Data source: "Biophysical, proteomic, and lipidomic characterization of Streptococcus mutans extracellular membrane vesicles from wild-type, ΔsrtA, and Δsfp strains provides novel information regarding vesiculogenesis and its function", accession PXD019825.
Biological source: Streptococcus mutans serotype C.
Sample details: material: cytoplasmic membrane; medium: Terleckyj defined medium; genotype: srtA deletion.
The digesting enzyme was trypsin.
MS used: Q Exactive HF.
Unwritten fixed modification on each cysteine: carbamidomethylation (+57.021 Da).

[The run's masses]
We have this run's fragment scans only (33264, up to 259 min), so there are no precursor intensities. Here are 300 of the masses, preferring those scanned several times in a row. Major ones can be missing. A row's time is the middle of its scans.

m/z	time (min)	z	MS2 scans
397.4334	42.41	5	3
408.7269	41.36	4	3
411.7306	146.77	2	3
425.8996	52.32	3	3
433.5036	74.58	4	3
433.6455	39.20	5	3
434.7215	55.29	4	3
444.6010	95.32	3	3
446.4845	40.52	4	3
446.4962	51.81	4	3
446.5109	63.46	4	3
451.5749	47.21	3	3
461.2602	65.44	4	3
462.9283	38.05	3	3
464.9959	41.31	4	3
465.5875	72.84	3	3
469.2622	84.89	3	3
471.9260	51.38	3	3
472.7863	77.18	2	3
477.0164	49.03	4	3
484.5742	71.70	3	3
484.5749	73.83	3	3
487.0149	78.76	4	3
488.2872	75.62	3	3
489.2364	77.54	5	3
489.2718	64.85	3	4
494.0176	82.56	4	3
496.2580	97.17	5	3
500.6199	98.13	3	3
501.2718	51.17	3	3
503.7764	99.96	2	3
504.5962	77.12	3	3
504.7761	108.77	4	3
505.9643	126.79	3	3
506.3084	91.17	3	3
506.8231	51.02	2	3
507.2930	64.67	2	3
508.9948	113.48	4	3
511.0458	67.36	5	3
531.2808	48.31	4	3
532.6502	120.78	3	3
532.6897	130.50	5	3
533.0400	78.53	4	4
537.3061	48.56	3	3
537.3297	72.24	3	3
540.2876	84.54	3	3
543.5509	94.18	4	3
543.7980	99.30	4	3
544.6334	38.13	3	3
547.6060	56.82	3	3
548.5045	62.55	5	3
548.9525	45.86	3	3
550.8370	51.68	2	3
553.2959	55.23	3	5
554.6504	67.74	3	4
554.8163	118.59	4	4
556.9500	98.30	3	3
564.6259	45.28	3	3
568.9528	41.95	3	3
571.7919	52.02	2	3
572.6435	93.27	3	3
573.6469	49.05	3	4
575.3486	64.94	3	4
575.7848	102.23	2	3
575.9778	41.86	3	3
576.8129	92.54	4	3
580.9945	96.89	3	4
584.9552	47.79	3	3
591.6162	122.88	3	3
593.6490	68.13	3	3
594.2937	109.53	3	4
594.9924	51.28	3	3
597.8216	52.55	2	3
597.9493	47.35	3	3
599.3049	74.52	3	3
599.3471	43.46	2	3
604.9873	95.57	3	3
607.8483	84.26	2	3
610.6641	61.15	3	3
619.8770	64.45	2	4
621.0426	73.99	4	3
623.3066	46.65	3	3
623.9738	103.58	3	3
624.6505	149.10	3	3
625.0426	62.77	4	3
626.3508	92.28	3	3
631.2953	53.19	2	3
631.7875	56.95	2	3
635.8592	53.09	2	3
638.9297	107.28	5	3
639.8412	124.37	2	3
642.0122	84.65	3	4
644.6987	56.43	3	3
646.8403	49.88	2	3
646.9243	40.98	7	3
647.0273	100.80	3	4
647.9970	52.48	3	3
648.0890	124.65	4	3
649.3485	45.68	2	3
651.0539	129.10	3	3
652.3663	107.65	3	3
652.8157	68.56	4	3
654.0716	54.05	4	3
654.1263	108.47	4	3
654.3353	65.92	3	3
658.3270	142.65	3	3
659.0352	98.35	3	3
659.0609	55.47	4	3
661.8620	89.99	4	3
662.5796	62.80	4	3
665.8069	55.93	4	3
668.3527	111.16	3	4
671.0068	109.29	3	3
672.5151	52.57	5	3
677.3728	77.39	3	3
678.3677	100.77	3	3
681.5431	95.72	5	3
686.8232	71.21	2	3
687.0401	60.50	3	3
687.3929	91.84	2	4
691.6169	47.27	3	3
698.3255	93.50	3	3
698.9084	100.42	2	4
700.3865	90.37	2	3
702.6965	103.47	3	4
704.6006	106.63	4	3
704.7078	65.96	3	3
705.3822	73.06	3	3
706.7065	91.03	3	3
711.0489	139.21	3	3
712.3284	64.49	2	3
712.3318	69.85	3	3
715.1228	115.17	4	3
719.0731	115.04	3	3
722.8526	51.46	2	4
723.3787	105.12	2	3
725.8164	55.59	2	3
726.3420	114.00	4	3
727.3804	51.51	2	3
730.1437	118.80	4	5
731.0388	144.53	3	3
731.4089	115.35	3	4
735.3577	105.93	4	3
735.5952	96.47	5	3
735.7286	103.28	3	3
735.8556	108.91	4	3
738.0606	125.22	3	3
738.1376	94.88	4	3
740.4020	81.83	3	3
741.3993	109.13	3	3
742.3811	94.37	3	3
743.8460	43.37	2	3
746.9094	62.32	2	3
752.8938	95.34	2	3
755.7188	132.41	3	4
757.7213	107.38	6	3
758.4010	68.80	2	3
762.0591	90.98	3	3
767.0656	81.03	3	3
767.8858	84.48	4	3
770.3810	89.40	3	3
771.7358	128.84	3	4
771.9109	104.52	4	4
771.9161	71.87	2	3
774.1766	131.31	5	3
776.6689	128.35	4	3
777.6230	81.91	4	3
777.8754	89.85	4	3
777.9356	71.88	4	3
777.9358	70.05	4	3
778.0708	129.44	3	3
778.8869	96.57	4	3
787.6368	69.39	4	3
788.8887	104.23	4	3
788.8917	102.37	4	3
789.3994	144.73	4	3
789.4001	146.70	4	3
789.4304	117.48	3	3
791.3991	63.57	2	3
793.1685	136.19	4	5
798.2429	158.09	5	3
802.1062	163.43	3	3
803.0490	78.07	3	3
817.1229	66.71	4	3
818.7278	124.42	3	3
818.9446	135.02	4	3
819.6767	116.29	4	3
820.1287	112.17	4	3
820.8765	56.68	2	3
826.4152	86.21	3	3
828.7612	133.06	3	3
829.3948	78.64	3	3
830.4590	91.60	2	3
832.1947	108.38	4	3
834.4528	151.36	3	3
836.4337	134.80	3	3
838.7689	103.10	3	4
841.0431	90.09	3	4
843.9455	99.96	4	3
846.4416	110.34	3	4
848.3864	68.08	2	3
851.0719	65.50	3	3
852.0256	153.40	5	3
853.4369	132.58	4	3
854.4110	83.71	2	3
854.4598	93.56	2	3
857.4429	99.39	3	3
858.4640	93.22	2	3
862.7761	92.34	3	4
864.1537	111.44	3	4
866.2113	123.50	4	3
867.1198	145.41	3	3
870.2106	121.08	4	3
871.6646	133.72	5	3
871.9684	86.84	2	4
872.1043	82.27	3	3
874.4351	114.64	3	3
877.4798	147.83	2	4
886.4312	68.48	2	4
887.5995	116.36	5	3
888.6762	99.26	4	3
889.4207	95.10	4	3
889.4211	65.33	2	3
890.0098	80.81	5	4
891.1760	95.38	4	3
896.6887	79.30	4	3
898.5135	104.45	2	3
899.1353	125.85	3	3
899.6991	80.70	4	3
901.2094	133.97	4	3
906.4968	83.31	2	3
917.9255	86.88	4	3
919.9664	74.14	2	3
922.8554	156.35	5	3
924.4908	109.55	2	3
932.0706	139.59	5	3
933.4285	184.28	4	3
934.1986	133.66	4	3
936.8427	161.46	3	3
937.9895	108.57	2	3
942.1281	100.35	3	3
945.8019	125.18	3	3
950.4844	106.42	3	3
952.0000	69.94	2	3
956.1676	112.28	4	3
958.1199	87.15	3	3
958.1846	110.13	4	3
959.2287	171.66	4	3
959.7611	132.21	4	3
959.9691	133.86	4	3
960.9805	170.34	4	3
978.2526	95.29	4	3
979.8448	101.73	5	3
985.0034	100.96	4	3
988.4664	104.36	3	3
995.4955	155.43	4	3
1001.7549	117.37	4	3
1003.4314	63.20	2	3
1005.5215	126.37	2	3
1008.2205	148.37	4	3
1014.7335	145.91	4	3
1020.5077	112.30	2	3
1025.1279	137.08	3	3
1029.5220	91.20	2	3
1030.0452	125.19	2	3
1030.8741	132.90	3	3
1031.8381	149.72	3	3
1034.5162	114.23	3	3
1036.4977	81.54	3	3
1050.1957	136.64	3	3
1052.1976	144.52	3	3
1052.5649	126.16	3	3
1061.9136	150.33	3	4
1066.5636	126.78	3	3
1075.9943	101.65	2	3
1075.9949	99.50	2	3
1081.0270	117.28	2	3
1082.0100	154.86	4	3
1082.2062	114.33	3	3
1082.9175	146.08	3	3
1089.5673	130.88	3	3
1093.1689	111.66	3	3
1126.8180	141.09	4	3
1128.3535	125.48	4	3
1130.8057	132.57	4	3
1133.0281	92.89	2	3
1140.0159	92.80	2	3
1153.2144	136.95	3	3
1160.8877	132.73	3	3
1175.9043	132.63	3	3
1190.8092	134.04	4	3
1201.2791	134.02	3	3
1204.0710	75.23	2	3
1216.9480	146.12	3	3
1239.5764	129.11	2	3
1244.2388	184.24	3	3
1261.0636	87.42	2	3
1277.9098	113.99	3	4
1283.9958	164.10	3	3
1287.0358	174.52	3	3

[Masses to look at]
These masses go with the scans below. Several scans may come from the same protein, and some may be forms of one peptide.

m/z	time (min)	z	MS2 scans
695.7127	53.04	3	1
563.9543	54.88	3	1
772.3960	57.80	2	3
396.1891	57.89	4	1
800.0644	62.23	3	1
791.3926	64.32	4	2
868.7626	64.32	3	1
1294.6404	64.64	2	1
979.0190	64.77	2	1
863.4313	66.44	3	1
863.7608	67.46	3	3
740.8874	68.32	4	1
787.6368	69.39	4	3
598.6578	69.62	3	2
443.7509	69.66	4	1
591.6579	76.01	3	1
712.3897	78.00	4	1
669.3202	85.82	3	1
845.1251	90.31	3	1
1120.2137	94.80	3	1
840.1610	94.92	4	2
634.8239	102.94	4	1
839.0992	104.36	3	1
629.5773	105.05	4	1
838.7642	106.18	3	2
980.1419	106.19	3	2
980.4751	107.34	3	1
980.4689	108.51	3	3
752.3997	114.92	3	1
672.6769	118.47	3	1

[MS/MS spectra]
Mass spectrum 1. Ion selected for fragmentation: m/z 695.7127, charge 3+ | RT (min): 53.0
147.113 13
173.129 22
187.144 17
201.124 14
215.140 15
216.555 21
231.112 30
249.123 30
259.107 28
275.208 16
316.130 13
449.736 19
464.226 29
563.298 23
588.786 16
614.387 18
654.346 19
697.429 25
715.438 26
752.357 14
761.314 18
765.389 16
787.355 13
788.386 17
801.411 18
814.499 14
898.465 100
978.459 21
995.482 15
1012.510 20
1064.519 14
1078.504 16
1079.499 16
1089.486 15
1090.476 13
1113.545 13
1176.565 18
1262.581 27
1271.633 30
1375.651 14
Best candidate: KTVTLATVGTTNPFSYEKK
Match probability: 0.99
Annotation:
ion	m/z
y1	147.113
int(TV-CO)	173.129
int(TL-CO)	187.144
int(TV)	201.124
int(TL)	215.140
y2	275.208
y7^2	449.736
b6	614.387
y5	654.346
b7-H2O	697.429
b7	715.438
int(PFSYEK)	752.357
y6	801.411
b8	814.499
y7	898.465
y8-NH3	995.482
y8	1012.510
y9	1113.545
y11	1271.633

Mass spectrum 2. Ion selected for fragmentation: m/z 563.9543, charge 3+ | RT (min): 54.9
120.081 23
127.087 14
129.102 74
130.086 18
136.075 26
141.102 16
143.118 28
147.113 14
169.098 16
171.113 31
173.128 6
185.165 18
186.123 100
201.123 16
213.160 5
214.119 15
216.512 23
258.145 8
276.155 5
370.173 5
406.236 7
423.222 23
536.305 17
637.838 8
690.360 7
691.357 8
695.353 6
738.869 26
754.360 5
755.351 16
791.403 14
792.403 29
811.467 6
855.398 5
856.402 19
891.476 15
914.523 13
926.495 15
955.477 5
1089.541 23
Best candidate: NVSDGKYDFKIFEK
Match probability: 0.99
Annotation:
ion	m/z
imm(F)	120.081
y1-H2O	129.102
y1-NH3	130.086
imm(Y)	136.075
y1	147.113
a2	186.123
b2	214.119
y2-H2O	258.145
y2	276.155
y6^2	406.236
y3	423.222
y4	536.305
y10^2	637.838
y11^2	695.353
y12^2	738.869
y6	811.467
y7	926.495
y8	1089.541

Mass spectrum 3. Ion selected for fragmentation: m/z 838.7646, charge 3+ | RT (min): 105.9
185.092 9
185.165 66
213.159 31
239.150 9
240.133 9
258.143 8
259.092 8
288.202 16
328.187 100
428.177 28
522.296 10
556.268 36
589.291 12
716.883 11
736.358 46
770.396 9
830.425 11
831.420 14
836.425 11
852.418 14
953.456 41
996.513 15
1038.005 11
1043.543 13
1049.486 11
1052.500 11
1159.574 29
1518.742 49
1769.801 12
Best candidate: VIDLPSDQKPYVYFIFAQDQK
Match probability: 0.90
Annotation:
ion	m/z
int(PS)	185.092
a2	185.165
b2	213.159
y2-NH3	258.143
b3	328.187
int(PSDQ)	428.177
int(PSDQK)	556.268
y5	589.291
y6	736.358
y8	996.513
y9	1159.574

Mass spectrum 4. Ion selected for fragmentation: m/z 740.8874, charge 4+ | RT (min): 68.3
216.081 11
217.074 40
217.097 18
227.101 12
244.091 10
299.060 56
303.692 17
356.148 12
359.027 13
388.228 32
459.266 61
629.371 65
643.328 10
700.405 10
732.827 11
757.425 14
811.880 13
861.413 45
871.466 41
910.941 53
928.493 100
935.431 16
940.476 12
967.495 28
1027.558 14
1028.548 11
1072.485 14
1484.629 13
Best candidate: APSALDKEDKTYSTDVVIVGGGGAGLAAAAR
Match probability: 0.90
Annotation:
ion	m/z
y4	388.228
y5	459.266
y7	629.371
y8	700.405
y9	757.425
b15^2	811.880
b16^2	861.413
y11	871.466
b17^2	910.941
y12	928.493
b18^2	967.495
y13	1027.558

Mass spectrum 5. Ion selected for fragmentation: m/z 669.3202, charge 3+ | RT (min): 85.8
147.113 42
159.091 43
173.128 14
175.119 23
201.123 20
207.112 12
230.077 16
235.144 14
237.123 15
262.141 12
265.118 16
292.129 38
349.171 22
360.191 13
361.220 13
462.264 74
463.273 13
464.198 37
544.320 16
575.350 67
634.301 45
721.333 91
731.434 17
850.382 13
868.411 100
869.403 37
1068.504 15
Best candidate: YQKTEWTSIFSGLDSDK as its M+1 isotope
Match probability: 0.98
Annotation:
ion	m/z
y1	147.113
imm(W)	159.091
int(SI-CO)	173.128
int(SI)	201.123
y2	262.141
b2	292.129
y3	349.171
y4	464.198
y6	634.301
y7	721.333
y8-H2O	850.382
y8	868.411
y10	1068.504

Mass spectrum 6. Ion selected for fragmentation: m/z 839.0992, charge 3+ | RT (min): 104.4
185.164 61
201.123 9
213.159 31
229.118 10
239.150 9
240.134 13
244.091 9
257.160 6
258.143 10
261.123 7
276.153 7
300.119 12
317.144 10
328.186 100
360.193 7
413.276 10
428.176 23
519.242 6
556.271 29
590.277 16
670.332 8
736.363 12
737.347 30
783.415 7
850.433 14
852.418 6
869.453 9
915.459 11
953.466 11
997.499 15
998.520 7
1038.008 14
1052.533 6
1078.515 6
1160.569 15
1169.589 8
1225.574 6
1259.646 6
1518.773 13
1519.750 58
Relative to scan 3, this peptide measures about 1.00 Da heavier. The peaks in common include that scan's b2 and b3. Moved by the same mass: that scan's y6 to 737.347, y8 to 997.499, y9 to 1160.569.
Best candidate: VIDLPSDQKPYVYFIFAQDQ[Deamidated]K
Match probability: 0.65
Other possibilities: VIDLPSDQKPYVYFIFAQ[Deamidated]DQK (confidence 0.30)
Positional isomers that this scan does not fully resolve.
Annotation (top candidate):
ion	m/z
a2	185.164
int(ID-CO)	201.123
b2	213.159
int(ID)	229.118
int(DQ)	244.091
int(QK)	257.160
y2-H2O	258.143
int(PY)	261.123
y2	276.153
int(PSD)	300.119
b3	328.186
int(PYV)	360.193
int(PSDQ)	428.176
y4	519.242
int(PSDQK)	556.271
y5	590.277
y6	737.347
y7	850.433
y8	997.499
y17^2	1038.008
y9	1160.569
y10	1259.646
b13	1518.773
y12	1519.750

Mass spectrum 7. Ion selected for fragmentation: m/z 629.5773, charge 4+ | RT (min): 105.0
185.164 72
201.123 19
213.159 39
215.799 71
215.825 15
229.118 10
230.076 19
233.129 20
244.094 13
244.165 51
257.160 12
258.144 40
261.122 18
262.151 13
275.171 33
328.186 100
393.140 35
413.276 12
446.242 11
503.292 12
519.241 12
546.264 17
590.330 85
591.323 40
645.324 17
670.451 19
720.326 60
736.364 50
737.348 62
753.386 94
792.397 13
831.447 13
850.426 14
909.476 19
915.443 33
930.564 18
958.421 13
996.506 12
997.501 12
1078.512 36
Against scan 3, this peptide measures about 1.01 Da heavier. Shared peaks include scan 3's b2 and b3. Moved by the same mass: that scan's y8 to 997.501.
Best candidate: VIDLPSDQKPYVYFIFAQ[Deamidated]DQK
Match probability: 0.85
Annotation:
ion	m/z
a2	185.164
b2	213.159
y2-H2O	257.160
y2-NH3	258.144
y2	275.171
b3	328.186
y4	519.241
y6-NH3	720.326
y6	737.348
y7	850.426
y8	997.501

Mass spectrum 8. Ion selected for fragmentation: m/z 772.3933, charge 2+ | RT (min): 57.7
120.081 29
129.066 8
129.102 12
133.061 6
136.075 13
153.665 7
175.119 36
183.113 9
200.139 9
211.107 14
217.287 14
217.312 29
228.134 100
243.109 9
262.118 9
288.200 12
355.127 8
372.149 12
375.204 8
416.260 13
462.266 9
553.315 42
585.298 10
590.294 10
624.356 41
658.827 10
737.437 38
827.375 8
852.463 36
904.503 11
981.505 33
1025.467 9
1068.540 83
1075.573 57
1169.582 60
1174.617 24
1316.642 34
Best candidate: LNFTSEDLAHQIR
Match probability: 0.99
Annotation:
ion	m/z
imm(F)	120.081
y1	175.119
a2	200.139
b2-NH3	211.107
b2	228.134
int(NF)	262.118
y2	288.200
b3	375.204
y3	416.260
y4	553.315
y10^2	585.298
y5	624.356
y11^2	658.827
y6	737.437
y7	852.463
y8	981.505
y9	1068.540
y10	1169.582
y11	1316.642

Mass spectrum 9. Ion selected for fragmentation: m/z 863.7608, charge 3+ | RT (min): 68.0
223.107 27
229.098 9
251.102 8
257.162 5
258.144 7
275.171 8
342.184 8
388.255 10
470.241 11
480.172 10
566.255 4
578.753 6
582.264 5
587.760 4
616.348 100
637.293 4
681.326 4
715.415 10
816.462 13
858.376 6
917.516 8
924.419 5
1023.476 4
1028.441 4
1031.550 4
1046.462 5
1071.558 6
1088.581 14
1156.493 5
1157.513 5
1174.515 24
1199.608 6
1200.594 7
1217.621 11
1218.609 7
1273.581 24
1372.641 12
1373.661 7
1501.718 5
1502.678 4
Best candidate: SYNDIAGHSTQVVQ[Deamidated]GNTTVPMLQK
Match probability: 0.85
Other possibilities: SYNDIAGHSTQVVQGNTTVPMLQK as its M+1 isotope (confidence 0.15)
Either deamidation, or the instrument picked a heavier isotope.
Annotation (top candidate):
ion	m/z
a2	223.107
int(PM)	229.098
b2	251.102
y2-H2O	257.162
y2-NH3	258.144
y2	275.171
int(PML)	342.184
y3	388.255
int(PMLQ)	470.241
b4	480.172
b11-H2O^2	578.753
b11^2	587.760
y5	616.348
b12^2	637.293
y6	715.415
y7	816.462
b8	858.376
y8	917.516
b10-H2O	1028.441
y9	1031.550
b10	1046.462
y10-NH3	1071.558
y10	1088.581
b11-H2O	1156.493
b11	1174.515
y11-H2O	1199.608
y11-NH3	1200.594
y11	1217.621
b12	1273.581
b13	1372.641

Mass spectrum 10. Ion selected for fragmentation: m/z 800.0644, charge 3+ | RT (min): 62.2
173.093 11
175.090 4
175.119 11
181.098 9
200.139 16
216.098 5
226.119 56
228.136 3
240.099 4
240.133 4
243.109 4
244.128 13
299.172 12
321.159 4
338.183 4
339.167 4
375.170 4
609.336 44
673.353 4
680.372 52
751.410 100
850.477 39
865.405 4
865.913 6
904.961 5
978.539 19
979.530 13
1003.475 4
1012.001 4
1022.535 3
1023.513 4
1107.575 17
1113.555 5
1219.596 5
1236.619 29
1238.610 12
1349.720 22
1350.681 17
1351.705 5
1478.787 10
Best candidate: ATAMNTSNEKIEEQVAAGTLYR as its M+1 isotope
Match probability: 0.85
Other possibilities: ATAMNTSN[Deamidated]EKIEEQVAAGTLYR (confidence 0.10)
Either deamidation, or the instrument picked a heavier isotope.
Annotation (top candidate):
ion	m/z
b2	173.093
y1	175.119
int(QV-CO)	200.139
int(NT)	216.098
b3-H2O	226.119
int(QV)	228.136
b3	244.128
int(QVA)	299.172
y2-NH3	321.159
y2	338.183
b4	375.170
y5	609.336
y6	680.372
y7	751.410
y8	850.477
y9	978.539
y18^2	1012.001
y10	1107.575
y11-NH3	1219.596
y11	1236.619
y12	1349.720

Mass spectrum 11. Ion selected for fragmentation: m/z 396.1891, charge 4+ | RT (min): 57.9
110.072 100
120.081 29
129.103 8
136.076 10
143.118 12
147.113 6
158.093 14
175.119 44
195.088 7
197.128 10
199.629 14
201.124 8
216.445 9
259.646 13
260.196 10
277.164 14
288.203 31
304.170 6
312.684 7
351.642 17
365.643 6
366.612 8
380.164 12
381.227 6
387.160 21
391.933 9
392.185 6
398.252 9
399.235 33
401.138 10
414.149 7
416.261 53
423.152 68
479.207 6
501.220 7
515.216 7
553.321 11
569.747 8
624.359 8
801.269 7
Best candidate: LNFTSEDLAHQIR + a calcium ion in place of two protons (+37.947 Da) (site open)
Match probability: 0.40
Annotation:
ion	m/z
imm(H)	110.072
imm(F)	120.081
y1-NH3	158.093
y1	175.119
y4^2	277.164
y2	288.203
y5-NH3^2	304.170
y5^2	312.684
prec-NH3^4	391.933
prec-NH3^4 iso1	392.185
y3-H2O	398.252
y3-NH3	399.235
y3	416.261
y4	553.321
y5	624.359

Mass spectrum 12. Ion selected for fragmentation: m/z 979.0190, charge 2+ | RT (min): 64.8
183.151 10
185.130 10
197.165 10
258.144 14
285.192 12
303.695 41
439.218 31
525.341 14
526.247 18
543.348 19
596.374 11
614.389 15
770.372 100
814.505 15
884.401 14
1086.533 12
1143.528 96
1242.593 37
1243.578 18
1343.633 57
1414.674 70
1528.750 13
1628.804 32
Compared with scan 1, this peptide measures about 128.09 Da lighter. Recurring here: scan 1's b6 and b8. Moved by the same mass: that scan's y5 to 526.247 (y4 here), y7 to 770.372 (y6 here), y8 to 884.401 (y7 here), y11 to 1143.528 (y10 here).
Best candidate: KTVTLATVGTTNPFSYEK
Match probability: 0.99
Annotation:
ion	m/z
y2-H2O	258.144
y3	439.218
b5-H2O	525.341
y4	526.247
b5	543.348
b6-H2O	596.374
b6	614.389
y6	770.372
b8	814.505
y7	884.401
y10	1143.528
y11	1242.593
y12	1343.633
y13	1414.674
y15	1628.804

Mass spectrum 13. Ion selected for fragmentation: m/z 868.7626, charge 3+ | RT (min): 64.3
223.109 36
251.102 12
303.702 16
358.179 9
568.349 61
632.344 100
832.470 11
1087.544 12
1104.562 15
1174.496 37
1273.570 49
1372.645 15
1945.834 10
Relative to scan 9, this peptide measures about 15.01 Da heavier. The peaks in common include that scan's b2, b11, b12 and b13.
Best candidate: SYNDIAGHSTQVVQGNTTVPM[Oxidation]LQK
Match probability: 0.90
Annotation:
ion	m/z
a2	223.109
b2	251.102
int(PM[Oxidation]L)	358.179
y5	632.344
y7	832.470
y10-NH3	1087.544
y10	1104.562
b11	1174.496
b12	1273.570
b13	1372.645

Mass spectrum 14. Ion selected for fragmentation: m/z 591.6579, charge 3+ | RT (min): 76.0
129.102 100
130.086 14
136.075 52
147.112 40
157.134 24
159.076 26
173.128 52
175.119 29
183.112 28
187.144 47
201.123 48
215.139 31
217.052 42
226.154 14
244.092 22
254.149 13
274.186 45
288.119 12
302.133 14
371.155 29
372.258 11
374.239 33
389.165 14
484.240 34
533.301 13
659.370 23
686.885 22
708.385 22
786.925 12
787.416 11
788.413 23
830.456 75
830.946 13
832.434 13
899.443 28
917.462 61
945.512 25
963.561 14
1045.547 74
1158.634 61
Best candidate: ISAETIIKEQ[Deamidated]GLDNLK
Match probability: 0.99
Annotation:
ion	m/z
y1-H2O	129.102
y1-NH3	130.086
y1	147.112
int(SA)	159.076
a2	173.128
b2-H2O	183.112
int(TI-CO)	187.144
b2	201.123
int(TI)	215.139
b3-H2O	254.149
int(SAE)	288.119
int(AET)	302.133
y3	374.239
int(SAET)	389.165
b5-H2O	484.240
y6	659.370
y12^2	686.885
y14^2	786.925
y7	788.413
y8-H2O	899.443
y8	917.462
y9	1045.547
y10	1158.634

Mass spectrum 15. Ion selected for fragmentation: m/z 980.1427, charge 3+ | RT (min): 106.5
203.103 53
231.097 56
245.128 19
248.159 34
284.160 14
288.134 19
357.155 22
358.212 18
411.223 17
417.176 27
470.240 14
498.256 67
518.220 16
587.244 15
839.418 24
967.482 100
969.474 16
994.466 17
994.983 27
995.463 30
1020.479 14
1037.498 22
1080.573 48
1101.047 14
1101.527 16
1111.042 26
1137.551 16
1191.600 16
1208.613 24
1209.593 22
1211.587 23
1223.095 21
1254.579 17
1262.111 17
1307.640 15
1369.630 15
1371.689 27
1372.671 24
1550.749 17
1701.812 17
Best candidate: TEWTSIFSGLDSDKYQIGANNISYTK
Match probability: 0.99
Annotation:
ion	m/z
a2	203.103
b2	231.097
y2	248.159
int(WT)	288.134
y3	411.223
b3	417.176
y4	498.256
b4	518.220
b5-H2O	587.244
y7	839.418
y9	967.482
y19^2	1037.498
y10	1080.573
y20^2	1111.042
y11-NH3	1191.600
y11	1208.613
y12	1371.689
y15	1701.812

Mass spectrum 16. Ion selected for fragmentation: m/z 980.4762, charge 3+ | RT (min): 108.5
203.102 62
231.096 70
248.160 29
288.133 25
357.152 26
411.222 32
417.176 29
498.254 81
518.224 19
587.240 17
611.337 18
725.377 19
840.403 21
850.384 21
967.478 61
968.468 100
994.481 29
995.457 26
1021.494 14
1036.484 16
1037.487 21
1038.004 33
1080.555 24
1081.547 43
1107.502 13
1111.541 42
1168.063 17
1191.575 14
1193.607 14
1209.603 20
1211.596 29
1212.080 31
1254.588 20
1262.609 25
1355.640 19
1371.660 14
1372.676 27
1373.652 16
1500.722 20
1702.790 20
Compared with scan 15, the neutral mass is about 1.00 Da heavier. The peaks in common include that scan's b2, b3, b4, y2, y3 and y4. Shifted by that mass, divided by the ion's charge: scan 15's y7 to 840.403, y9 to 968.468, y11 to 1209.603, y12 to 1372.676, y19^2 to 1038.004.
Best candidate: TEWTSIFSGLDSDKYQIGAN[Deamidated]NISYTK
Match probability: 0.90
Other possibilities: TEWTSIFSGLDSDKYQIGANN[Deamidated]ISYTK (confidence 0.10)
Positional isomers that this scan does not fully resolve.
Annotation (top candidate):
ion	m/z
a2	203.102
b2	231.096
y2	248.160
int(WT)	288.133
y3	411.222
b3	417.176
y4	498.254
b4	518.224
b5-H2O	587.240
y5	611.337
y6	725.377
y7	840.403
y9	968.468
y18^2	994.481
y19^2	1038.004
y10	1081.547
y20^2	1111.541
y21^2	1168.063
y11	1209.603
y22^2	1211.596
y12-NH3	1355.640
y12	1372.676

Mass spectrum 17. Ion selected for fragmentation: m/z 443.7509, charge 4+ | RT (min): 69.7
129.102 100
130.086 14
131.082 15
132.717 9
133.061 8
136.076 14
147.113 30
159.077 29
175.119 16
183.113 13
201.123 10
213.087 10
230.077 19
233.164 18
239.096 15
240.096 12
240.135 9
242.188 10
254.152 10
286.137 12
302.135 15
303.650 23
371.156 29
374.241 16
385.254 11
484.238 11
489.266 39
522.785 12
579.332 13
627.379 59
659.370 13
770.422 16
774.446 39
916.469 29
Relative to scan 14, this peptide measures about 0.98 Da lighter. Shared peaks include that scan's b2, y1, y3 and y6. Shifted by that mass: that scan's y8 to 916.469.
Best candidate: ISAETIIKEQGLDNLK
Match probability: 0.99
Annotation:
ion	m/z
y1-H2O	129.102
y1-NH3	130.086
y1	147.113
b2-H2O	183.113
b2	201.123
y2-H2O	242.188
b3-H2O	254.152
int(GLD)	286.137
int(AET)	302.135
y3	374.241
b5-H2O	484.238
y4	489.266
y9^2	522.785
y10^2	579.332
y6	659.370
y8	916.469

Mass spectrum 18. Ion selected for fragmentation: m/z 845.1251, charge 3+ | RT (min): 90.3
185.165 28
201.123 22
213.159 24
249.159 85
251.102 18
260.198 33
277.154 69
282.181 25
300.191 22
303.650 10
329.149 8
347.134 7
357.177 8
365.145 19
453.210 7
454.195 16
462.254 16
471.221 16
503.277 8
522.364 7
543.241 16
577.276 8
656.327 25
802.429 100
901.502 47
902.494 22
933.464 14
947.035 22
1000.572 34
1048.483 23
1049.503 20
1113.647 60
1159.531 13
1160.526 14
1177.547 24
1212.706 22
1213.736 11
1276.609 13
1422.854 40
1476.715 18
Best candidate: YLYSNPTASNPLVLVVPKDSDIK
Match probability: 0.99
Annotation:
ion	m/z
int(LV-CO)	185.165
int(LV)	213.159
a2	249.159
int(YS)	251.102
y2	260.198
b2	277.154
int(YSN-H2O)	347.134
int(PTAS)	357.177
int(YSN)	365.145
y4	462.254
int(PTASN)	471.221
int(PLVLV)	522.364
int(PKDSD)	543.241
y5	577.276
int(PKDSDI)	656.327
y7	802.429
y8	901.502
y18^2	947.035
y9	1000.572
y10	1113.647
y11	1212.706
y13	1422.854

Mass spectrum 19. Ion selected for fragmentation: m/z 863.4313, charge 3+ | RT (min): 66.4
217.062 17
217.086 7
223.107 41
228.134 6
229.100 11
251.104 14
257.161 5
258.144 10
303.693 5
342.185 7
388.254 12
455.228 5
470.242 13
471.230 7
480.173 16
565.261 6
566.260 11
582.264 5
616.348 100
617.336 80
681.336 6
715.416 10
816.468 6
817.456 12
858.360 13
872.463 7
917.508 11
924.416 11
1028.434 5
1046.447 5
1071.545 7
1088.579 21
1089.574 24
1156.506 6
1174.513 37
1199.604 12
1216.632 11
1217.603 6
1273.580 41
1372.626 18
Compared with scan 9, this peptide measures about 0.99 Da lighter. Shared peaks include scan 9's b12, b13, y3, y5, y6, y7, y8 and y10. Shifted by that mass: that scan's y11 to 1216.632.
Best candidate: SYNDIAGHSTQVVQGNTTVPMLQK
Match probability: 0.99
Annotation:
ion	m/z
a2	223.107
int(QV)	228.134
int(PM)	229.100
b2	251.104
y2-H2O	257.161
y2-NH3	258.144
int(PML)	342.185
y3	388.254
int(PMLQ)	470.242
b4	480.173
y5	616.348
y6	715.416
y7	816.468
b8	858.360
y8	917.508
b10-H2O	1028.434
b10	1046.447
y10-NH3	1071.545
y10	1088.579
y10 iso1	1089.574
b11-H2O	1156.506
b11	1174.513
y11-NH3	1199.604
y11	1216.632
b12	1273.580
b13	1372.626

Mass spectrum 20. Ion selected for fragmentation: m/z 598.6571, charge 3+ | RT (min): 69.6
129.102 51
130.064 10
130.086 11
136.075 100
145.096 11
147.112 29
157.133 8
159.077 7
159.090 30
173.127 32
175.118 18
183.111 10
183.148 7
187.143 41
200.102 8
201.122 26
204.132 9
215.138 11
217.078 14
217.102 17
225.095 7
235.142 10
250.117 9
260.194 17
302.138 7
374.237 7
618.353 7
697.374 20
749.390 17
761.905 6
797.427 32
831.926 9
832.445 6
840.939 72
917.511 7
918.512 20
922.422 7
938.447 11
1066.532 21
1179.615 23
Against scan 17, this peptide measures about 21.97 Da heavier. Shared peaks include scan 17's b2, y1 and y3. Moved by the same mass: scan 17's y8 to 938.447.
Best candidate: ISAETIIKEQGLDNLK with a sodium ion in place of a proton (+21.982 Da); the site is not settled
Match probability: 0.90
Annotation:
ion	m/z
y1-H2O	129.102
y1-NH3	130.086
y1	147.112
int(SA)	159.077
a2	173.127
b2-H2O	183.111
int(TI-CO)	187.143
b2	201.122
int(TI)	215.138
y2	260.194
y3	374.237
y12^2	697.374
y13^2	761.905
y14^2	797.427
y15-H2O^2	831.926
y15^2	840.939
y8	938.447
y9	1066.532
y10	1179.615

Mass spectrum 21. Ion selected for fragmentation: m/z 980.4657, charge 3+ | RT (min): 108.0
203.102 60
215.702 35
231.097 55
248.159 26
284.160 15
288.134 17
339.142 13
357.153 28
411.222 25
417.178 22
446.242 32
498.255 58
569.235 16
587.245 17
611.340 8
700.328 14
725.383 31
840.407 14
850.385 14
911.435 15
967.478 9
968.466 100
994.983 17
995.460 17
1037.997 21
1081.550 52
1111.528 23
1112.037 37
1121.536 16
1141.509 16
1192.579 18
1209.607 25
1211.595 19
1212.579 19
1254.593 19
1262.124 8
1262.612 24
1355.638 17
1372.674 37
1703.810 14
The same precursor as scan 16. The peaks in common include that scan's y7, y9, y10, y11, y12, y19^2, y20^2 and y22^2.
Best candidate: TEWTSIFSGLDSDKYQIGAN[Deamidated]NISYTK
Match probability: 0.90
Other possibilities: TEWTSIFSGLDSDKYQIGANN[Deamidated]ISYTK (confidence 0.05)
Positional isomers that this scan does not fully resolve.
Annotation (top candidate):
ion	m/z
a2	203.102
b2	231.097
y2	248.159
int(WT)	288.134
y3	411.222
b3	417.178
y4	498.255
b5-H2O	587.245
y5	611.340
b6-H2O	700.328
y6	725.383
y7	840.407
y8	911.435
y9	968.466
y19^2	1037.997
y10	1081.550
y20^2	1111.528
y20^2 iso1	1112.037
y11-NH3	1192.579
y11	1209.607
y22^2	1211.595
b22-H2O^2	1212.579
y23^2	1262.124
y12-NH3	1355.638
y12	1372.674

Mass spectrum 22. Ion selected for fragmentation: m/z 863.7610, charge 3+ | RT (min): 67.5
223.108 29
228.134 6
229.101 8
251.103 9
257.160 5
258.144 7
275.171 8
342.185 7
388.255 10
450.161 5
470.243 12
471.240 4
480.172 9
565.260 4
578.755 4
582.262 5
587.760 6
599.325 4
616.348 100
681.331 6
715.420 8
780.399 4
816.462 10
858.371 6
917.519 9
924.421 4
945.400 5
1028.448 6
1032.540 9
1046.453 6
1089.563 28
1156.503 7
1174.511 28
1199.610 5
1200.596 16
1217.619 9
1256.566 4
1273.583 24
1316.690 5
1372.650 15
Same precursor as scan 9. A modification may sit on another residue here, which would move the fragments between the two sites. Recurring here: scan 9's b13, y2, y3, y5, y6, y7, y8 and y11.
Best candidate: SYNDIAGHSTQVVQGN[Deamidated]TTVPMLQK
Match probability: 0.98
Annotation:
ion	m/z
a2	223.108
int(QV)	228.134
int(PM)	229.101
b2	251.103
y2-H2O	257.160
y2-NH3	258.144
y2	275.171
int(PML)	342.185
y3	388.255
int(PMLQ)	470.243
b4	480.172
b11-H2O^2	578.755
b11^2	587.760
y5-NH3	599.325
y5	616.348
y6	715.420
y22^3	780.399
y7	816.462
b8	858.371
y8	917.519
b9	945.400
b10-H2O	1028.448
y9	1032.540
b10	1046.453
y10	1089.563
b11-H2O	1156.503
b11	1174.511
y11-H2O	1199.610
y11-NH3	1200.596
y11	1217.619
b12	1273.583
y12	1316.690
b13	1372.650

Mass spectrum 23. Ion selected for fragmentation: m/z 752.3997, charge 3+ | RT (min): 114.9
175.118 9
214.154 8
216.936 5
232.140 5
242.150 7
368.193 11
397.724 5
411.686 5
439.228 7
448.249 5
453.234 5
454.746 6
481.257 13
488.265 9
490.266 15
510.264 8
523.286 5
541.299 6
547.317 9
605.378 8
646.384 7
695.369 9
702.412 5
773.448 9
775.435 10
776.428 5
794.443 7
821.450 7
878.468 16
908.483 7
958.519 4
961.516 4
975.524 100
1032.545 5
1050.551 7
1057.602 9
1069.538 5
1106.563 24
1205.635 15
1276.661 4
Best candidate: QILDAPGVNAAVMPGSEFLLGR
Match probability: 0.99
Annotation:
ion	m/z
y1	175.118
a2	214.154
y2	232.140
b2	242.150
int(PGVN)	368.193
int(PGVNA)	439.228
b4-NH3	453.234
y9^2	488.265
int(PGVNAA)	510.264
b5-H2O	523.286
b5	541.299
y5	605.378
b7	695.369
b8-H2O	776.428
b8	794.443
y7	821.450
y8	878.468
b9	908.483
b10-H2O	961.516
y9	975.524
b11-H2O	1032.545
b11	1050.551
y10	1106.563
y11	1205.635
y12	1276.661

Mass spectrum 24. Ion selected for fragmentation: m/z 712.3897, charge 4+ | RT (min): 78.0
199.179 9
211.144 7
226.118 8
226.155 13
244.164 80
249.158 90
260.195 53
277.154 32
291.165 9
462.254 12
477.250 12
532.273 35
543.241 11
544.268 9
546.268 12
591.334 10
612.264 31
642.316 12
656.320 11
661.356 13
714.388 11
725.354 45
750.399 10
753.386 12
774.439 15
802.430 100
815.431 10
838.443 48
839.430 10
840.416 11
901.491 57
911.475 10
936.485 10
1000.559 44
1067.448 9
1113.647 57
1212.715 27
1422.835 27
Compared with scan 18, this peptide measures about 313.18 Da heavier. The peaks in common include scan 18's y2, y4, y7, y8, y9, y10, y11 and y13.
Best candidate: ANKYLYSNPTASNPLVLVVPKDSDIK
Match probability: 0.90
Annotation:
ion	m/z
int(PL)	211.144
int(PK)	226.155
int(YL-CO)	249.158
y2	260.195
int(YL)	277.154
y4	462.254
b4	477.250
int(PKDSDI)	656.320
b6	753.386
y7	802.430
b7	840.416
y8	901.491
y9	1000.559
y10	1113.647
y11	1212.715
y13	1422.835

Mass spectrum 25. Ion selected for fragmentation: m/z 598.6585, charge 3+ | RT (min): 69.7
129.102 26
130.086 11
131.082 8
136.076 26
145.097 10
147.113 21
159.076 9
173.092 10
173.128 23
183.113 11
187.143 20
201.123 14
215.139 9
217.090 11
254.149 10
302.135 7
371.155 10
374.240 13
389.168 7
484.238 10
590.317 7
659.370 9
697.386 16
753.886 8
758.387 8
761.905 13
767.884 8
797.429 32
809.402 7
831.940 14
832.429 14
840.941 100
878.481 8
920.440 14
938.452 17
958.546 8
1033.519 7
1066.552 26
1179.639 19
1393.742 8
The same precursor as scan 20 and at about the same time. The peaks in common include scan 20's y3, y8, y9, y10, y12^2, y13^2, y14^2 and y15^2.
Best candidate: ISAETIIKEQGLDNLK, carrying a sodium ion in place of a proton (+21.982 Da) at an undetermined site
Match probability: 0.90
Annotation:
ion	m/z
y1-H2O	129.102
y1-NH3	130.086
int(SA-CO)	131.082
y1	147.113
int(SA)	159.076
a2	173.128
b2-H2O	183.113
int(TI-CO)	187.143
b2	201.123
int(TI)	215.139
b3-H2O	254.149
int(AET)	302.135
y3	374.240
int(SAET)	389.168
b5-H2O	484.238
y10^2	590.317
y6	659.370
y12^2	697.386
y13^2	761.905
b14^2	767.884
y14^2	797.429
y15-H2O^2	831.940
y15-NH3^2	832.429
y15^2	840.941
y8-H2O	920.440
y8	938.452
y9	1066.552
y10	1179.639
y12	1393.742

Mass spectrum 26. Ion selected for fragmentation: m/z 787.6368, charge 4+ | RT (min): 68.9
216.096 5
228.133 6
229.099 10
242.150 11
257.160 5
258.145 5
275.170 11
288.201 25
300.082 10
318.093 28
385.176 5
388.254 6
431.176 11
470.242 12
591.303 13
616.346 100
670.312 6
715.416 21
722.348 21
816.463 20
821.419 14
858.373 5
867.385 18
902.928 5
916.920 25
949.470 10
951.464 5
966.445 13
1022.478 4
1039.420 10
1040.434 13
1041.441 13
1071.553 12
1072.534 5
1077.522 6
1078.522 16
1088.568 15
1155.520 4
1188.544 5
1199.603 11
Compared with scan 22, the neutral mass is about 558.26 Da heavier. The peaks in common include scan 22's y2, y3, y5, y6 and y7.
Best candidate: DSDIKSYN[Deamidated]DIAGHSTQVVQGNTTVPMLQK
Match probability: 0.80
Annotation:
ion	m/z
int(NT)	216.096
int(QV)	228.133
int(PM)	229.099
int(LQ)	242.150
y2-H2O	257.160
y2-NH3	258.145
y2	275.170
b3-H2O	300.082
b3	318.093
y3	388.254
b4	431.176
int(PMLQ)	470.242
y5	616.346
y6	715.416
y7	816.463
b16-H2O^2	858.373
b16^2	867.385
b17^2	916.920
b18^2	966.445
b9	1039.420
y10-NH3	1071.553
y10	1088.568
y11-NH3	1199.603

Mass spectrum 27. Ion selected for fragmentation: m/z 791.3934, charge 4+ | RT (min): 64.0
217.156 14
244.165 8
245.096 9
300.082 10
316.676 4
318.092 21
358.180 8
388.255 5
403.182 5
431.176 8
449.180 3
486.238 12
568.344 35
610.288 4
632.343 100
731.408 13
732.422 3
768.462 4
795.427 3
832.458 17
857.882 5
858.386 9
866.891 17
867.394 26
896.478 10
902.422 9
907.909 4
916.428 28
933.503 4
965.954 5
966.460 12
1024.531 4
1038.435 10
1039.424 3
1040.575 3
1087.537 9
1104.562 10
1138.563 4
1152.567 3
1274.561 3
Compared with scan 13, the neutral mass is about 558.28 Da heavier. The peaks in common include scan 13's y5, y7 and y10.
Best candidate: DSDIKSYNDIAGHSTQVVQGNTTVPM[Oxidation]LQK
Match probability: 0.90
Annotation:
ion	m/z
int(PM[Oxidation])	245.096
b3-H2O	300.082
y5^2	316.676
b3	318.092
int(PM[Oxidation]L)	358.180
y3	388.255
a4	403.182
b4	431.176
int(PM[Oxidation]LQ)	486.238
y5-CH4SO	568.344
y5	632.343
y6	731.408
y7-CH4SO	768.462
y7	832.458
b16-H2O^2	857.882
b16-NH3^2	858.386
b16^2	866.891
b16^2 iso1	867.394
b17-NH3^2	907.909
b17^2	916.428
y8	933.503
b18^2	965.954
b9	1038.435
y10-CH4SO	1040.575
y10-NH3	1087.537
y10	1104.562

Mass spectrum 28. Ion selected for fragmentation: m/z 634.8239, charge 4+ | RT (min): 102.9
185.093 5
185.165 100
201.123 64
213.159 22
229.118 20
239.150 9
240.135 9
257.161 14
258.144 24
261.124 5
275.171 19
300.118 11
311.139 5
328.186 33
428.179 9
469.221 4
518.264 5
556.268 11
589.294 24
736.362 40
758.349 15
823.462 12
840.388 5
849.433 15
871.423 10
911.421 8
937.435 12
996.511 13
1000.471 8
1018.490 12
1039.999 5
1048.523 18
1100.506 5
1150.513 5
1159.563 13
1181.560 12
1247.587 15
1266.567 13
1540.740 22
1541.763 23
Against scan 3, this peptide measures about 21.99 Da heavier. Recurring here: scan 3's b2, b3, y5, y6, y8 and y9.
Best candidate: VIDLPSDQKPYVYFIFAQDQK and a sodium ion in place of a proton (+21.982 Da), position not fixed by the fragments
Match probability: 0.90
Annotation:
ion	m/z
int(PS)	185.093
a2	185.165
int(ID-CO)	201.123
b2	213.159
int(ID)	229.118
y2-H2O	257.161
y2-NH3	258.144
int(PY)	261.124
y2	275.171
int(YF)	311.139
b3	328.186
y4	518.264
y5	589.294
y6	736.362
y7	849.433
y8	996.511
y17-NH3^2	1039.999
y17^2	1048.523
y9	1159.563
b13	1540.740

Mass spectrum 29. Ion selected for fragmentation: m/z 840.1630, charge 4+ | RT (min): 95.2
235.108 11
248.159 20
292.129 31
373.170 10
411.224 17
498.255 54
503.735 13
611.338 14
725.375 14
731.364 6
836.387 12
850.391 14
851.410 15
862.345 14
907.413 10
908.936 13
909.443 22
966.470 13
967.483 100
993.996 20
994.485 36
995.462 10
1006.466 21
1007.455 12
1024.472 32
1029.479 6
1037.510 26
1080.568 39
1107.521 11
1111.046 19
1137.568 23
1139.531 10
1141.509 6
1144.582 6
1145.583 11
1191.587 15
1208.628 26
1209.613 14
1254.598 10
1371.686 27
Against scan 15, the neutral mass is about 419.22 Da heavier. The peaks in common include that scan's y3, y4, y9, y10, y11, y12, y19^2 and y20^2. Moved by the same mass: that scan's b3 to 836.387 (b6 here).
Best candidate: YQKTEWTSIFSGLDSDKYQIGANNISYTK
Match probability: 0.99
Annotation:
ion	m/z
int(FS)	235.108
y2	248.159
b2	292.129
int(SGLD)	373.170
y3	411.224
y4	498.255
b8-H2O^2	503.735
y5	611.338
y6	725.375
b6	836.387
y16^2	908.936
y16^2 iso1	909.443
y9	967.483
y18^2	993.996
b8-H2O	1006.466
b8-NH3	1007.455
b8	1024.472
y19^2	1037.510
y10	1080.568
y20^2	1111.046
b9	1137.568
b19^2	1139.531
y11-NH3	1191.587
y11	1208.628
y12	1371.686

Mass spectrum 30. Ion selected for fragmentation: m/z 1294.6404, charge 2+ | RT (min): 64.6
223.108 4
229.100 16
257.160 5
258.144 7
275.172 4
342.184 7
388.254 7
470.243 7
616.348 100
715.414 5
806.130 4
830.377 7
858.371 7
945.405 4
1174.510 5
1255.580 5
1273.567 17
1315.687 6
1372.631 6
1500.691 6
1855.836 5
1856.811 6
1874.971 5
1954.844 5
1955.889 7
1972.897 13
The same neutral mass as scan 19, at another charge, but 2 min earlier. The peaks in common include scan 19's b8, b11, b12, b13, y3, y5 and y6.
Best candidate: SYNDIAGHSTQVVQGNTTVPMLQK
Match probability: 0.90
Annotation:
ion	m/z
a2	223.108
int(PM)	229.100
y2-H2O	257.160
y2-NH3	258.144
y2	275.172
int(PML)	342.184
y3	388.254
int(PMLQ)	470.243
y5	616.348
y6	715.414
a8	830.377
b8	858.371
b9	945.405
b11	1174.510
b12-H2O	1255.580
b12	1273.567
y12	1315.687
b13	1372.631
b14	1500.691
b18-H2O	1855.836
b18-NH3	1856.811
b19-NH3	1955.889
b19	1972.897

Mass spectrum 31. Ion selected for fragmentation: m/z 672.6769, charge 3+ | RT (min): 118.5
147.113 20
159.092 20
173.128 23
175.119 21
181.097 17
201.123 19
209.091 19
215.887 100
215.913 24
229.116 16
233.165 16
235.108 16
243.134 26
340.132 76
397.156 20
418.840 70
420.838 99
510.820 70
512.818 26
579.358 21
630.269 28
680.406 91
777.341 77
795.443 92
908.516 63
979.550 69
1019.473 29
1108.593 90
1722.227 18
Best candidate: QPMGYAFIEALDTYIRK
Match probability: 0.90
Annotation:
ion	m/z
y1	147.113
int(LD-CO)	201.123
b2-NH3	209.091
int(LD)	229.116
int(YA)	235.108
int(IE)	243.134
b3-NH3	340.132
b4-NH3	397.156
y4	579.358
b6-H2O	630.269
y5	680.406
b7-H2O	777.341
y7	908.516
y8	979.550
y9	1108.593

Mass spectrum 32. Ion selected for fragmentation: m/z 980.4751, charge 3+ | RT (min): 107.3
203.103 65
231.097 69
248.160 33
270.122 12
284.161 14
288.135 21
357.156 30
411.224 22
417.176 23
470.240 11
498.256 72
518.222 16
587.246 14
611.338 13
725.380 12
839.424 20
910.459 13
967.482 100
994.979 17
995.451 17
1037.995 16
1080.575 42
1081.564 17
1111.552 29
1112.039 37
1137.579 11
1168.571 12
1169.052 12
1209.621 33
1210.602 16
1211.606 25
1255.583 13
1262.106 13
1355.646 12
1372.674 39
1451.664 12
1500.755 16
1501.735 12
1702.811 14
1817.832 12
Same precursor as scan 16. A modification may sit on another residue here, which would move the fragments between the two sites. Shared peaks include scan 16's y3, y4, y5, y6, y11, y12, y19^2 and y22^2.
Best candidate: TEWTSIFSGLDSDKYQ[Deamidated]IGANNISYTK
Match probability: 0.98
Annotation:
ion	m/z
a2	203.103
b2	231.097
y2	248.160
int(WT-H2O)	270.122
int(WT)	288.135
y3	411.224
b3	417.176
y4	498.256
b4	518.222
b5-H2O	587.246
y5	611.338
y6	725.380
y7	839.424
y8	910.459
y9	967.482
y19^2	1037.995
y10	1080.575
y11	1209.621
y22^2	1211.606
y23^2	1262.106
y12-NH3	1355.646
y12	1372.674
y13	1500.755
y15	1702.811
y16	1817.832

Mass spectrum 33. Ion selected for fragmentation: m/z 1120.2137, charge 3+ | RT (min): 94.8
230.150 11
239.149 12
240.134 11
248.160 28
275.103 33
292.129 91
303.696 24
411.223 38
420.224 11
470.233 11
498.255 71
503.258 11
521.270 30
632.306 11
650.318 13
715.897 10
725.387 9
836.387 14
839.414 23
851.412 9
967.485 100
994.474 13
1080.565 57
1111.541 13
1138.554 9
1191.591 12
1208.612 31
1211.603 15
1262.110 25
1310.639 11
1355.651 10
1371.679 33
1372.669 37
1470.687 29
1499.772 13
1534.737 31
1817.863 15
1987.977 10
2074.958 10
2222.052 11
Best candidate: YQKTEWTSIFSGLDSDKYQ[Deamidated]IGANNISYTK
Match probability: 0.35
Annotation:
ion	m/z
y2-H2O	230.150
y2	248.160
b2-NH3	275.103
b2	292.129
y3	411.223
b3	420.224
y4	498.255
b4-H2O	503.258
b4	521.270
b5-H2O	632.306
b5	650.318
y6	725.387
b6	836.387
y7	839.414
y9	967.485
y18^2	994.474
y10	1080.565
y20^2	1111.541
y11-H2O	1191.591
y22^2	1211.603
y23^2	1262.110
y12-NH3	1355.651
b11	1371.679
y12	1372.669
y16	1817.863
y18	1987.977
y19	2074.958
y20	2222.052

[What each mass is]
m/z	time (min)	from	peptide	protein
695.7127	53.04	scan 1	KTVTLATVGTTNPFSYEKK	Amino acid ABC transporter substrate-binding protein (A0AAX1K2E1)
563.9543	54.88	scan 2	NVSDGKYDFKIFEK	Amino acid ABC transporter substrate-binding protein (A0AAX1K2E1)
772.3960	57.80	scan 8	LNFTSEDLAHQIR	Amino acid ABC transporter substrate-binding protein (A0AAX1K2E1)
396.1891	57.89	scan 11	LNFTSEDLAHQIR + a calcium ion in place of two protons (+37.947 Da) (site open) (only a guess)	Amino acid ABC transporter substrate-binding protein (A0AAX1K2E1), if the peptide is right
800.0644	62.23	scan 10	ATAMNTSNEKIEEQVAAGTLYR as its M+1 isotope	urdA
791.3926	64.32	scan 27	DSDIKSYNDIAGHSTQVVQGNTTVPM[Oxidation]LQK	Amino acid ABC transporter substrate-binding protein (A0AAX1K2E1)
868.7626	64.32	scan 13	SYNDIAGHSTQVVQGNTTVPM[Oxidation]LQK	Amino acid ABC transporter substrate-binding protein (A0AAX1K2E1)
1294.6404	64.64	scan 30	SYNDIAGHSTQVVQGNTTVPMLQK	Amino acid ABC transporter substrate-binding protein (A0AAX1K2E1)
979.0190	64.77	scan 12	KTVTLATVGTTNPFSYEK	Amino acid ABC transporter substrate-binding protein (A0AAX1K2E1)
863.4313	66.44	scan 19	SYNDIAGHSTQVVQGNTTVPMLQK	Amino acid ABC transporter substrate-binding protein (A0AAX1K2E1)
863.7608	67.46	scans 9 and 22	SYNDIAGHSTQVVQGN[Deamidated]TTVPMLQK	Amino acid ABC transporter substrate-binding protein (A0AAX1K2E1)
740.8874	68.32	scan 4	APSALDKEDKTYSTDVVIVGGGGAGLAAAAR	urdA
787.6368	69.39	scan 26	DSDIKSYN[Deamidated]DIAGHSTQVVQGNTTVPMLQK (uncertain)	Amino acid ABC transporter substrate-binding protein (A0AAX1K2E1), if the peptide is right
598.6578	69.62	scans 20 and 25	ISAETIIKEQGLDNLK with a sodium ion in place of a proton (+21.982 Da); the site is not settled	Amino acid ABC transporter substrate-binding protein (A0AAX1K2E1)
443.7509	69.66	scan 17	ISAETIIKEQGLDNLK	Amino acid ABC transporter substrate-binding protein (A0AAX1K2E1)
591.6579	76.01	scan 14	ISAETIIKEQ[Deamidated]GLDNLK	Amino acid ABC transporter substrate-binding protein (A0AAX1K2E1)
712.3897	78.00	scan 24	ANKYLYSNPTASNPLVLVVPKDSDIK	Amino acid ABC transporter substrate-binding protein (A0AAX1K2E1)
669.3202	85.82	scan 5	YQKTEWTSIFSGLDSDK as its M+1 isotope	Amino acid ABC transporter substrate-binding protein (A0AAX1K2E1)
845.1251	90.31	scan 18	YLYSNPTASNPLVLVVPKDSDIK	Amino acid ABC transporter substrate-binding protein (A0AAX1K2E1)
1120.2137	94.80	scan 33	YQKTEWTSIFSGLDSDKYQ[Deamidated]IGANNISYTK (only a guess)	Amino acid ABC transporter substrate-binding protein (A0AAX1K2E1), if the peptide is right
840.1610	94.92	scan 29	YQKTEWTSIFSGLDSDKYQIGANNISYTK	Amino acid ABC transporter substrate-binding protein (A0AAX1K2E1)
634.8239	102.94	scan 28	VIDLPSDQKPYVYFIFAQDQK, carrying a sodium ion in place of a proton (+21.982 Da) at an undetermined site	Amino acid ABC transporter substrate-binding protein (A0AAX1K2E1)
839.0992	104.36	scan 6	VIDLPSDQKPYVYFIFAQDQ[Deamidated]K (site uncertain)	Amino acid ABC transporter substrate-binding protein (A0AAX1K2E1)
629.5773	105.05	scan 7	VIDLPSDQKPYVYFIFAQ[Deamidated]DQK	Amino acid ABC transporter substrate-binding protein (A0AAX1K2E1)
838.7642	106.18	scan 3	VIDLPSDQKPYVYFIFAQDQK	Amino acid ABC transporter substrate-binding protein (A0AAX1K2E1)
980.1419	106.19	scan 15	TEWTSIFSGLDSDKYQIGANNISYTK	Amino acid ABC transporter substrate-binding protein (A0AAX1K2E1)
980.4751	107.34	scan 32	TEWTSIFSGLDSDKYQ[Deamidated]IGANNISYTK	Amino acid ABC transporter substrate-binding protein (A0AAX1K2E1)
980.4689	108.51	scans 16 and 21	TEWTSIFSGLDSDKYQIGAN[Deamidated]NISYTK (site uncertain)	Amino acid ABC transporter substrate-binding protein (A0AAX1K2E1)
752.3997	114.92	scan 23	QILDAPGVNAAVMPGSEFLLGR	urdA
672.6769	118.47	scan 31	QPMGYAFIEALDTYIRK	urdA

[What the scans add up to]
- Scans 1, 2, 3, 5, 6, 7, 8, 9, 12, 13, 14, 15, 16, 17, 18, 19, 20, 21, 22, 24, 25, 27, 28, 29, 30 and 32: 13 peptides of Amino acid ABC transporter substrate-binding protein (IGS65_008915, A0AAX1K2E1). These scans cover residues 30-48, 73-101, 104-153 and 165-228 of its 267 residues. Scans 11, 26 and 33 may belong here too.
- Scans 4, 10, 23 and 31: 4 peptides of Urocanate reductase (urdA, Q8DW88). These scans cover residues 124-145, 288-318, 477-493 and 656-677 of its 803 residues.